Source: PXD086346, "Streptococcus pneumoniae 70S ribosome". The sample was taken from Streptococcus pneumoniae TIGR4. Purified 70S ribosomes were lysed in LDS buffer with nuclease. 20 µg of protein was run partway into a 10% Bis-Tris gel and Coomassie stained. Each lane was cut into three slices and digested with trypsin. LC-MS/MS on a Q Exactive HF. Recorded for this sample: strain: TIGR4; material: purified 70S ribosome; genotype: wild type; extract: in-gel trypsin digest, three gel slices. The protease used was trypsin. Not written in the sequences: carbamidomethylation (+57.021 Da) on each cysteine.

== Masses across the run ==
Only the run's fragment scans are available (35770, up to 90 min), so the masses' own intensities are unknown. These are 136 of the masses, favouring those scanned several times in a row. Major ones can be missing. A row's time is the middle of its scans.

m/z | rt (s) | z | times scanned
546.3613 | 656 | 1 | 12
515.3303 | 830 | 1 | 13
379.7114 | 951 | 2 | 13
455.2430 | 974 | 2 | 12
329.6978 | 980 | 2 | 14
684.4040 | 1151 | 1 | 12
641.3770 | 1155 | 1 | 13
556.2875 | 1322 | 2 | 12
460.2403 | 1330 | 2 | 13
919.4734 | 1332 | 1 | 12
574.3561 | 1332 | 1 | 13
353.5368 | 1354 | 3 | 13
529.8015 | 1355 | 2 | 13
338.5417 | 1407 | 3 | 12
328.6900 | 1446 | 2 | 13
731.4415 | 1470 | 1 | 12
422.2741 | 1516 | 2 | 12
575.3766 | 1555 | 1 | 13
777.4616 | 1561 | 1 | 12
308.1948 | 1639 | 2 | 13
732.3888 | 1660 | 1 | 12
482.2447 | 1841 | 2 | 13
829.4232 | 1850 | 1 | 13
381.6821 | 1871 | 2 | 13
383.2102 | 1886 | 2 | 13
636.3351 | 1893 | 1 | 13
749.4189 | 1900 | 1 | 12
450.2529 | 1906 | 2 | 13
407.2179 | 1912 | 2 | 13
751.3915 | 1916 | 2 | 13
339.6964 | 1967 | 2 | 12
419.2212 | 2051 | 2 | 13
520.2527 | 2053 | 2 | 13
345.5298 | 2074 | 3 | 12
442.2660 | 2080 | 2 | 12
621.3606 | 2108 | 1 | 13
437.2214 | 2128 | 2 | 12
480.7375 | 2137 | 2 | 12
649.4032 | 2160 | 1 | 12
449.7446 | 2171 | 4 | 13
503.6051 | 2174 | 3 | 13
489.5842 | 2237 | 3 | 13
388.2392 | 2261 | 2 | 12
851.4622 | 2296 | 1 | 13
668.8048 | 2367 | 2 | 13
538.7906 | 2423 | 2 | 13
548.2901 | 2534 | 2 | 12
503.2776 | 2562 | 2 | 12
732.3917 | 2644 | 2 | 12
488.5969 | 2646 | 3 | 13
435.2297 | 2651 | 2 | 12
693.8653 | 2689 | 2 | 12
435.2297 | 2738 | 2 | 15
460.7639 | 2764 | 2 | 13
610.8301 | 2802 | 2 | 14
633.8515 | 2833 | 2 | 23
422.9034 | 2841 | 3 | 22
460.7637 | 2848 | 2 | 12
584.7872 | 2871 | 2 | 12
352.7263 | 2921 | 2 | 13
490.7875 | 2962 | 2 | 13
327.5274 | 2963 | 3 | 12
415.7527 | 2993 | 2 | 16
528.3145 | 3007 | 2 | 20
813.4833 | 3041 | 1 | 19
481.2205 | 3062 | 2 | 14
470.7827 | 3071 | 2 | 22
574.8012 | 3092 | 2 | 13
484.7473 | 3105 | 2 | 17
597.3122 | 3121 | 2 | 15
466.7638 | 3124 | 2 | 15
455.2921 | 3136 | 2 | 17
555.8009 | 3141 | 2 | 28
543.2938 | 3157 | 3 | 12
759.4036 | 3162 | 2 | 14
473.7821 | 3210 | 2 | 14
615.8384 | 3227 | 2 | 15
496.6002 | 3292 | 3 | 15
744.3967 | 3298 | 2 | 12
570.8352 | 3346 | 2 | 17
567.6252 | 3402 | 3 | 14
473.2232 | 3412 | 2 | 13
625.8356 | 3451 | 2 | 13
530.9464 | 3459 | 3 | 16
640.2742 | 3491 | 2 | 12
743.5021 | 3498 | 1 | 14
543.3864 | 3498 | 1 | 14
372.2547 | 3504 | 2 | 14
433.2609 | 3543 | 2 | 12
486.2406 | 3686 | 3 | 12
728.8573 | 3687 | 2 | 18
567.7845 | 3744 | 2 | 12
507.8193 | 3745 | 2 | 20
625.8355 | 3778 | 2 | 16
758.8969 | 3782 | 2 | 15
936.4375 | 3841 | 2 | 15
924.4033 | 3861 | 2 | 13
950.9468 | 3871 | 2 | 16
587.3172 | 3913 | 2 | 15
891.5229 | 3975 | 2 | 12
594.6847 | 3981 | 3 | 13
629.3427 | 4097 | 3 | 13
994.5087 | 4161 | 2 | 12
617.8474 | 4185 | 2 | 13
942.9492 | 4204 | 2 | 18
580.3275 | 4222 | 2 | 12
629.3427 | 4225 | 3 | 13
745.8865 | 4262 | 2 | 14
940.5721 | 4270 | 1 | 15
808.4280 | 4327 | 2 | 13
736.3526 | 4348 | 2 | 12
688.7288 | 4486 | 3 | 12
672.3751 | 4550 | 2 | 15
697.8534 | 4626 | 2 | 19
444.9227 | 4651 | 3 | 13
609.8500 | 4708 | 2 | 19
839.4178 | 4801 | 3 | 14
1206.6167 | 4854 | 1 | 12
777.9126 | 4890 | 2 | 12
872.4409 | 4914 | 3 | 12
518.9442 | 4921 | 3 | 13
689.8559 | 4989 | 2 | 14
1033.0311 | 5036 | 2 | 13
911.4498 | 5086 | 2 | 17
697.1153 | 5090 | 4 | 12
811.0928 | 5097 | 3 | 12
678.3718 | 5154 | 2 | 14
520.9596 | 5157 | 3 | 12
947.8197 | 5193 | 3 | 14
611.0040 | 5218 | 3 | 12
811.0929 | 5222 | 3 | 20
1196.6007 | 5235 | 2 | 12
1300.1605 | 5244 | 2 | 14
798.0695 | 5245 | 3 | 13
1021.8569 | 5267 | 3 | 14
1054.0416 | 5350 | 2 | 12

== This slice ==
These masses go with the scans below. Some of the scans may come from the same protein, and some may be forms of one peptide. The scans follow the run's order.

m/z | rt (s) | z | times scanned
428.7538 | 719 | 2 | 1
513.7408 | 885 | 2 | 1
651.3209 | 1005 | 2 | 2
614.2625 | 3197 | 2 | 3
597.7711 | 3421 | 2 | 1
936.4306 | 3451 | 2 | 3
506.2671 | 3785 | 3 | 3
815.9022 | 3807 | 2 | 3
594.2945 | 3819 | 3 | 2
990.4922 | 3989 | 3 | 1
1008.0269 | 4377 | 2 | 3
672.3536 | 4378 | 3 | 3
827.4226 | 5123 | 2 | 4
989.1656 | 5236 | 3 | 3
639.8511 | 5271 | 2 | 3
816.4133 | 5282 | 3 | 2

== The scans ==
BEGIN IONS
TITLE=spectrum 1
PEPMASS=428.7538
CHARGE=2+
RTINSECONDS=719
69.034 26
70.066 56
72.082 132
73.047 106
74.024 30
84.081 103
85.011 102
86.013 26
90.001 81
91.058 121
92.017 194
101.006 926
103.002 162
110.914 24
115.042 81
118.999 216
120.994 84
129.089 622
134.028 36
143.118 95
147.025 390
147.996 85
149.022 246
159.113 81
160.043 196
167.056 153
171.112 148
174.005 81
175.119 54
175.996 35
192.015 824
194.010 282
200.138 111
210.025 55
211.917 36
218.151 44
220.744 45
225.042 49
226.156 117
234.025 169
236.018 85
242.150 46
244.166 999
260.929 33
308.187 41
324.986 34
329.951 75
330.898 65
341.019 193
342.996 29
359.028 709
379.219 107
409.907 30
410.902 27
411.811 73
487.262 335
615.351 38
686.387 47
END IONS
Possible identities:
  VAAKPQSR, probability 0.90
From: Translation initiation factor IF-2 (infB, Q97S57)
Assignments:
ion	m/z
y4	487.262
b2	171.112
imm(V)	72.082
y7^2	379.219
imm(K-NH3)	84.081
a2	143.118
imm(P)	70.066
y1	175.119
y6	686.387
b3	242.150
y5^2	308.187
y5	615.351

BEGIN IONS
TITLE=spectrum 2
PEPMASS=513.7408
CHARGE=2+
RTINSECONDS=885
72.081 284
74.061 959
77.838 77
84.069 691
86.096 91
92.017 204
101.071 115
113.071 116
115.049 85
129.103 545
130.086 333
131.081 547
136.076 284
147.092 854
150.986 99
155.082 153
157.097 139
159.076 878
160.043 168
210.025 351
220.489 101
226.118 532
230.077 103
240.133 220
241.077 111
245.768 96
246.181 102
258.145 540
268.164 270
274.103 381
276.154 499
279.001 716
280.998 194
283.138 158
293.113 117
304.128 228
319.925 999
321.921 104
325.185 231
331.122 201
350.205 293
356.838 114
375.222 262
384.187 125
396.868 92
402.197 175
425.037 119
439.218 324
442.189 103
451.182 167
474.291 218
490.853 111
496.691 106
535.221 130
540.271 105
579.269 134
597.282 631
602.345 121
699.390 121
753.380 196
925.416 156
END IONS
Possible identities:
  TGDGVGTYEK, probability 0.99
From: Sugar ABC transporter, sugar-binding protein (SP_1683, A0A0H2URD1)
Assignments:
ion	m/z
a1	74.061
b2	159.076
y5	597.282
a2	131.081
y1-H2O	129.103
y2-H2O	258.145
y2	276.154
b3	274.103
y1-NH3	130.086
y3	439.218
imm(Y)	136.076
imm(V)	72.081
b4	331.122
y7	753.380
internal GTYE	451.182
y9	925.416
y5-H2O	579.269
y4	540.271
internal GDG	230.077

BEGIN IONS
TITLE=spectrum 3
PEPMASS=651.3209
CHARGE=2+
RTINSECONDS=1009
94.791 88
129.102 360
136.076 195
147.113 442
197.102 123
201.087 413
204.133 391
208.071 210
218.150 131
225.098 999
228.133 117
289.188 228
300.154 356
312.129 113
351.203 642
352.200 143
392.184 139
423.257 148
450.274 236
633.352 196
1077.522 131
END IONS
Possible identities:
  SHSSSVEEAVAAK, probability 0.90
From: Translation initiation factor IF-2 (infB, Q97S57)
Assignments:
ion	m/z
b2	225.098
y1	147.113
y1-H2O	129.102
internal EAV	300.154
y3	289.188
y2	218.150
a2	197.102
b3	312.129

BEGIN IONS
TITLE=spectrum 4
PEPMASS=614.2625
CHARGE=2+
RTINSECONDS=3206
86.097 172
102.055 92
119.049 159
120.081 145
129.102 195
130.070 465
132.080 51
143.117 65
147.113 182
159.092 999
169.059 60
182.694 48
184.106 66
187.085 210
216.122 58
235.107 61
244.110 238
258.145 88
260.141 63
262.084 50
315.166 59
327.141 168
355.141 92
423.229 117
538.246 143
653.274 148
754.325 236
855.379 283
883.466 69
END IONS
Possible identities:
  EGWTTDDFEK, probability 0.99
From: Sugar ABC transporter, sugar-binding protein (SP_1683, A0A0H2URD1)
Assignments:
ion	m/z
imm(W)	159.092
y7	855.379
internal GW	244.110
y6	754.325
y1-H2O	129.102
y1	147.113
y5^2	327.141
y5	653.274
imm(F)	120.081
y4	538.246
y3	423.229
a1	102.055
b3-H2O	355.141
y2-H2O	258.145
b2-H2O	169.059

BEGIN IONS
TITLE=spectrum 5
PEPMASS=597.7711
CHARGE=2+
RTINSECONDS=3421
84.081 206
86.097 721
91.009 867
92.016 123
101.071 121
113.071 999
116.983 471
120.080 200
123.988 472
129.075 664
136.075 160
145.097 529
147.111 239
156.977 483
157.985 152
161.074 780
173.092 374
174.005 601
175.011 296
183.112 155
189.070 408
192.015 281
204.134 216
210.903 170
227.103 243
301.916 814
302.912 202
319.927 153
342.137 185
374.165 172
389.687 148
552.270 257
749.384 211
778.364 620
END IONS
Possible identities:
  GMLDPEFEEK, probability 0.90
From: Translation initiation factor IF-2 (infB, Q97S57)
Assignments:
ion	m/z
a2	161.074
imm(L/I)	86.097
y6	778.364
b2	189.070
y4	552.270
y1	147.111
imm(K-NH3)	84.081
imm(F)	120.080
y6^2	389.687

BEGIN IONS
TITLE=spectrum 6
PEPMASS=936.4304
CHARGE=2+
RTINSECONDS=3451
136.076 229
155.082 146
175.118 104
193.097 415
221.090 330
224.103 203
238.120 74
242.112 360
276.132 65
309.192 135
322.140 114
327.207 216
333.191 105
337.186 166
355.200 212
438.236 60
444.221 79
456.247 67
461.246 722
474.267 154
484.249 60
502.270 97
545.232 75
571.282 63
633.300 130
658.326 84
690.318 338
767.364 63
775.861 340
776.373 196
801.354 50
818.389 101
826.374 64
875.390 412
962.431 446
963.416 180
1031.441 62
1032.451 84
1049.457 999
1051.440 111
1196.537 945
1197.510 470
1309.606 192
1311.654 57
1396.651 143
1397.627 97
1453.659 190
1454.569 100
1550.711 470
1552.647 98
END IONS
Possible identities:
  GYTPGSLFSSGQGGDQGTR, probability 0.99
From: Sugar ABC transporter, sugar-binding protein (SP_1683, A0A0H2URD1)
Assignments:
ion	m/z
y11	1049.457
y12	1196.537
y4	461.246
y16	1550.711
y10	962.431
a2	193.097
y9	875.390
internal PGS	242.112
y16^2	775.861
y7	690.318
b2	221.090
imm(Y)	136.076
internal PGSL	355.200
internal PGS-H2O	224.103
y13	1309.606
y15	1453.659
internal PG	155.082
y14	1396.651
y6	633.300
b3	322.140
y3	333.191
y1	175.118
y8	818.389
b7-H2O	658.326
y11-NH3	1032.451
y4-NH3	444.221
b6-H2O	545.232
y17^2	826.374
y16-NH3^2	767.364
y11-H2O	1031.441
y8-NH3	801.354

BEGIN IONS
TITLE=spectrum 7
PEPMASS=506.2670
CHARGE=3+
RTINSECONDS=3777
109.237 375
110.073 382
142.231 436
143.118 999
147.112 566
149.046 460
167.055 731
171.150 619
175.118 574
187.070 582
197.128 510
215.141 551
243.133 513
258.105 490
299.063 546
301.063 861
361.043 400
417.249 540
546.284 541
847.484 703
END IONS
Possible identities: none found

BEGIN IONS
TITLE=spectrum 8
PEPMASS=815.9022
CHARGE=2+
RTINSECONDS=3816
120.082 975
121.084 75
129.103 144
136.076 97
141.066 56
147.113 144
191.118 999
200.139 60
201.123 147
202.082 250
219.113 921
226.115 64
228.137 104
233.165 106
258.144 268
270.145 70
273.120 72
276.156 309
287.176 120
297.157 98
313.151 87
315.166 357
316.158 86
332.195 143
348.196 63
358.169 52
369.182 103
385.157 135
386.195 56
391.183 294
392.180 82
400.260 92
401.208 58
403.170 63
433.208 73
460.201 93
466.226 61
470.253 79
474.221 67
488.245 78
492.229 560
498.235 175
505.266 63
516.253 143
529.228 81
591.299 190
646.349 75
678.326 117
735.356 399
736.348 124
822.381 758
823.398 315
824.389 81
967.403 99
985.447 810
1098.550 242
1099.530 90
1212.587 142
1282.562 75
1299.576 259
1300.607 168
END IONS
Possible identities:
  AFISNLYSGSVTDEK, probability 0.99
From: Sugar ABC transporter, sugar-binding protein (SP_1683, A0A0H2URD1)
Assignments:
ion	m/z
a2	191.118
imm(F)	120.082
b2	219.113
y9	985.447
y8	822.381
y4	492.229
y7	735.356
internal ISN	315.166
y2	276.156
y3	391.183
y2-H2O	258.144
internal SN	202.082
y10	1098.550
y5	591.299
internal IS	201.123
y1	147.113
y1-H2O	129.103
b5-NH3	516.253
b3	332.195
y11	1212.587
y6	678.326
internal ISN-H2O	297.157
imm(Y)	136.076
imm(F)+i	121.084
y12-NH3	1282.562
b6	646.349
y4-H2O	474.221

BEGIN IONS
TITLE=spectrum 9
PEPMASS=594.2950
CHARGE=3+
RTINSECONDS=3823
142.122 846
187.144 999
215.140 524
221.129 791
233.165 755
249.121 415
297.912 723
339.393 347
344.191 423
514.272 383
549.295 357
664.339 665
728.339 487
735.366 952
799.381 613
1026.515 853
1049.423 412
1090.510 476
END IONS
Possible identities:
  ITFLDTPGHAAFTSM(ox)R, probability 0.90
From: Translation initiation factor IF-2 (infB, Q97S57)
Assignments:
ion	m/z
a2	187.144
y10-CH4SO	1026.515
y6-CH4SO	664.339
y7	799.381
b2	215.140
y6	728.339
y10	1090.510
b3-H2O	344.191

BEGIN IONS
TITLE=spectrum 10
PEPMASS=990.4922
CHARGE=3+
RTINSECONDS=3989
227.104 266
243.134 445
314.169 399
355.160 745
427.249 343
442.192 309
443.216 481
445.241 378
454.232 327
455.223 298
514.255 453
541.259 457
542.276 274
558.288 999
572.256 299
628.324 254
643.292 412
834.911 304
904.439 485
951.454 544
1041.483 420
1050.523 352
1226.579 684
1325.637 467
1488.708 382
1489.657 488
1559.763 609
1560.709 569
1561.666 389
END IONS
Possible identities: no reliable match
Seems to contain ions of: LALEEAEISPEQVAYVNAHGTSTPANEK (3+, m/z 990.16): y5 558.288, y9 904.439, y12 1226.579, y13 1325.637, y14 1488.708

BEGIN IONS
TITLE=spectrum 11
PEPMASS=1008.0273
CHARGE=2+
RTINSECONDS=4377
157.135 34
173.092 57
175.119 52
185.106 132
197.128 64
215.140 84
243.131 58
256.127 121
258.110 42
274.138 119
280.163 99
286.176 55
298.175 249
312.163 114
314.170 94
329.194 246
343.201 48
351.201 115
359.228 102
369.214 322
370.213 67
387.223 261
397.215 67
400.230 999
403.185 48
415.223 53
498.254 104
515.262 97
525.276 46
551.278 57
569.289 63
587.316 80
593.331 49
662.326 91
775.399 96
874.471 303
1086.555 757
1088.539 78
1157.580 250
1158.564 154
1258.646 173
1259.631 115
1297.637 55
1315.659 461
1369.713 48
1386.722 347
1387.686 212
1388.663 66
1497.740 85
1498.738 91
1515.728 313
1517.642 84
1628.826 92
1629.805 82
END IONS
Possible identities:
  ITTAIEAGTAPDVLFDAPGR, probability 0.99
From: Sugar ABC transporter, sugar-binding protein (SP_1683, A0A0H2URD1)
Assignments:
ion	m/z
y4	400.230
y10	1086.555
y13	1315.659
y14	1386.722
b4-H2O	369.214
y15	1515.728
y8	874.471
b4	387.223
y11	1157.580
b3-H2O	298.175
y3	329.194
y12	1258.646
internal TTA-H2O	256.127
internal TTA	274.138
y3-NH3	312.163
a4	359.228
y5	515.262
y7	775.399
internal AIE	314.170
y16	1628.826
y6	662.326
y15-NH3	1498.738
y15-H2O	1497.740
b2	215.140
b2-H2O	197.128
internal IE	243.131
internal TA	173.092
internal TAI	286.176
y13-H2O	1297.637
y1	175.119
internal EAG	258.110

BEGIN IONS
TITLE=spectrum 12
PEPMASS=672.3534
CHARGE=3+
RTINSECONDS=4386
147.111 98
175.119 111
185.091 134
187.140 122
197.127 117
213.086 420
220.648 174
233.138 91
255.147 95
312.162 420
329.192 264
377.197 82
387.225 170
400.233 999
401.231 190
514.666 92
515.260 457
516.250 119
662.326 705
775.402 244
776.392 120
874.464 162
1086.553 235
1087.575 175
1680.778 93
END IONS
The same neutral mass as scan 11, at another charge and at about the same time. The peaks in common include scan 11's y1, y3, y4, y5, y6, y7, y8 and y10.
Possible identities:
  ITTAIEAGTAPDVLFDAPGR, probability 0.90
From: Sugar ABC transporter, sugar-binding protein (SP_1683, A0A0H2URD1)
Assignments:
ion	m/z
y4	400.233
y6	662.326
y5	515.260
y3-NH3	312.162
internal PD	213.086
y3	329.192
y7	775.402
y10	1086.553
b4	387.225
y8	874.464
internal PD-CO	185.091
a2	187.140
b2-H2O	197.127
y1	175.119

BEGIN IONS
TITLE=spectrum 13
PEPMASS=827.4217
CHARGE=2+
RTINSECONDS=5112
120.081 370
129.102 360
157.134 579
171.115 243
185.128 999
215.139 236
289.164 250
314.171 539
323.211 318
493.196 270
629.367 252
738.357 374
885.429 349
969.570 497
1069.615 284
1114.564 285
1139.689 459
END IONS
Possible identities:
  LAELNDLFTDEFVK, probability 0.90
From: Sugar ABC transporter, sugar-binding protein (SP_1683, A0A0H2URD1)
Assignments:
ion	m/z
b2	185.128
a2	157.134
b3	314.171
y6	738.357
imm(F)	120.081
y1-H2O	129.102
y7	885.429
internal FTDE	493.196

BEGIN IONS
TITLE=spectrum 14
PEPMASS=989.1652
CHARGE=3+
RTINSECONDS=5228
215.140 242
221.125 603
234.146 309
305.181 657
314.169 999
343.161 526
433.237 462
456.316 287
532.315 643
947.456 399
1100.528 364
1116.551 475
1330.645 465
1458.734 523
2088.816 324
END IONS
Possible identities:
  LAELNDLFTDEFVKDVNNENIVQASK, probability 0.90
From: Sugar ABC transporter, sugar-binding protein (SP_1683, A0A0H2URD1)
Assignments:
ion	m/z
b3	314.169
y3	305.181
y5	532.315
internal LND	343.161
y13	1458.734
y10	1116.551
y12	1330.645
y4	433.237
y2	234.146

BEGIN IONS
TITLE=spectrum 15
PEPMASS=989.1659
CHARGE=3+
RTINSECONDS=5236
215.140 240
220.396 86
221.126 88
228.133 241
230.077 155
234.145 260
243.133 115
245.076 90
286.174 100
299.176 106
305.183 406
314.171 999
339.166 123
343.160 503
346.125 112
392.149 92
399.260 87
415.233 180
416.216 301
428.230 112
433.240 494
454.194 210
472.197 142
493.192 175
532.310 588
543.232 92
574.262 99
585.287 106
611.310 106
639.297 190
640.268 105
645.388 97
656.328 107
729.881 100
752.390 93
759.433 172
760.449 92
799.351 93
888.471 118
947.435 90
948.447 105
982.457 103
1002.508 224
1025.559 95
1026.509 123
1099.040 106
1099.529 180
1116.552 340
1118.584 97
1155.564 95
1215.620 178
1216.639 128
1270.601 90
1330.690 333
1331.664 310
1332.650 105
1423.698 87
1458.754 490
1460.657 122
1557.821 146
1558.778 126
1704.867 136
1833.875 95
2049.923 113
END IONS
Same precursor as scan 14 and at about the same time. Shared peaks include that scan's b3, y2, y3, y4, y5, y10 and y13.
Possible identities:
  LAELNDLFTDEFVKDVNNENIVQASK, probability 0.99
From: Sugar ABC transporter, sugar-binding protein (SP_1683, A0A0H2URD1)
Assignments:
ion	m/z
b3	314.171
y5	532.310
internal LND	343.160
y4	433.240
y13	1458.754
y3	305.183
y10	1116.552
y4-NH3	416.216
y2	234.145
internal LN	228.133
internal EL-CO	215.140
y9	1002.508
b6-NH3	639.297
y4-H2O	415.233
y10-NH3	1099.529
y11	1215.620
internal FTDE	493.192
y7	759.433
internal ND	230.077
y14	1557.821
y15	1704.867
y8	888.471
internal EL	243.133
internal TDE	346.125
b6	656.328
y19^2	1099.040
a3	286.174
y13^2	729.881
y6	645.388
y20^2	1155.564
b7-NH3	752.390
internal DE	245.076

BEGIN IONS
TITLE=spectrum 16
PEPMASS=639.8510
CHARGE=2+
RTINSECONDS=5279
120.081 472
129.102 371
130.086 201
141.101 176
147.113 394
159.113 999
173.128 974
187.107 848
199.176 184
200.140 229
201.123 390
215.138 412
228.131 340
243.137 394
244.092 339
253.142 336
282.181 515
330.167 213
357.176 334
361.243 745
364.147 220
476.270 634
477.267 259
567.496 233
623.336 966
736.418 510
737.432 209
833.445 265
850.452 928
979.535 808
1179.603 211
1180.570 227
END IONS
Possible identities:
  VSLENLFDTLK, probability 0.99
From: Translation initiation factor IF-2 (infB, Q97S57)
Assignments:
ion	m/z
a2	159.113
internal SL-CO	173.128
y5	623.336
y7	850.452
b2	187.107
y3	361.243
y4	476.270
b3-H2O	282.181
y6	736.418
imm(F)	120.081
internal TL	215.138
y1	147.113
internal SL	201.123
y1-H2O	129.102
internal NL	228.131
internal EN	244.092
internal LEN	357.176
y7-NH3	833.445
internal NL-CO	200.140
internal FDT	364.147
internal SLE	330.167
y10	1179.603
y1-NH3	130.086

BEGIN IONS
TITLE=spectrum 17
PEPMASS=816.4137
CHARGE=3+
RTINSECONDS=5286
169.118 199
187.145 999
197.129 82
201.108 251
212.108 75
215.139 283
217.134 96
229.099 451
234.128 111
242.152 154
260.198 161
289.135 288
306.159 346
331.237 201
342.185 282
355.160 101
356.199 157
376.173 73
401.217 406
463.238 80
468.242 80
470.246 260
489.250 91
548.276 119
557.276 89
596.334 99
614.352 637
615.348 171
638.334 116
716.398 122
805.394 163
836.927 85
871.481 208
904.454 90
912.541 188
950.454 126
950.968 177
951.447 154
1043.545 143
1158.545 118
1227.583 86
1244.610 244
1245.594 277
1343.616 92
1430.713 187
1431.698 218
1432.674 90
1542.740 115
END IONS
Possible identities:
  TLWFPMLQSVSNGDEKPADALK, probability 0.90
From: Sugar ABC transporter, sugar-binding protein (SP_1683, A0A0H2URD1)
Assignments:
ion	m/z
a2	187.145
y6	614.352
internal PM	229.099
b3	401.217
b2	215.139
internal PML	342.185
internal PMLQ	470.246
internal PM-CO	201.108
y12	1244.610
y8	871.481
y3	331.237
y14	1430.713
y2	260.198
internal LQ	242.152
y10	1043.545
b4	548.276
internal PADA	355.160
y6-H2O	596.334
internal FPML	489.250
internal PMLQS	557.276
y12-NH3	1227.583
b2-H2O	197.129
internal PADAL	468.242

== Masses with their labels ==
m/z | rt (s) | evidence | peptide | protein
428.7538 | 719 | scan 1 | VAAKPQSR | infB
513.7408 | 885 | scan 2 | TGDGVGTYEK | Sugar ABC transporter, sugar-binding protein (A0A0H2URD1)
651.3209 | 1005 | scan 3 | SHSSSVEEAVAAK | infB
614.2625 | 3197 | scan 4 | EGWTTDDFEK | Sugar ABC transporter, sugar-binding protein (A0A0H2URD1)
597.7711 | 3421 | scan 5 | GMLDPEFEEK | infB
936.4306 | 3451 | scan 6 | GYTPGSLFSSGQGGDQGTR | Sugar ABC transporter, sugar-binding protein (A0A0H2URD1)
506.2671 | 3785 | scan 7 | unassigned | -
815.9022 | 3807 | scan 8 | AFISNLYSGSVTDEK | Sugar ABC transporter, sugar-binding protein (A0A0H2URD1)
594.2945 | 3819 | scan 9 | ITFLDTPGHAAFTSM(ox)R | infB
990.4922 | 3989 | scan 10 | unassigned | -
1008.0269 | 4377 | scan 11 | ITTAIEAGTAPDVLFDAPGR | Sugar ABC transporter, sugar-binding protein (A0A0H2URD1)
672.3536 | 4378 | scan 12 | ITTAIEAGTAPDVLFDAPGR | Sugar ABC transporter, sugar-binding protein (A0A0H2URD1)
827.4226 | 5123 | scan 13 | LAELNDLFTDEFVK | Sugar ABC transporter, sugar-binding protein (A0A0H2URD1)
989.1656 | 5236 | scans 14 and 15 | LAELNDLFTDEFVKDVNNENIVQASK | Sugar ABC transporter, sugar-binding protein (A0A0H2URD1)
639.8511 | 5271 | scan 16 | VSLENLFDTLK | infB
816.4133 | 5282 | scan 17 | TLWFPMLQSVSNGDEKPADALK | Sugar ABC transporter, sugar-binding protein (A0A0H2URD1)

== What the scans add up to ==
- Scans 1, 3, 5, 9 and 16: 5 peptides of Translation initiation factor IF-2 (infB, Q97S57). These scans cover residues 33-45, 129-136, 511-526, 743-753 and 855-864 of its 958 residues.
- Scans 2, 4, 6, 8, 11, 12, 13, 14, 15 and 17: 8 peptides of Sugar ABC transporter, sugar-binding protein (SP_1683, A0A0H2URD1). These scans cover residues 56-65, 94-113, 123-148, 183-192, 201-234 and 405-426 of its 442 residues.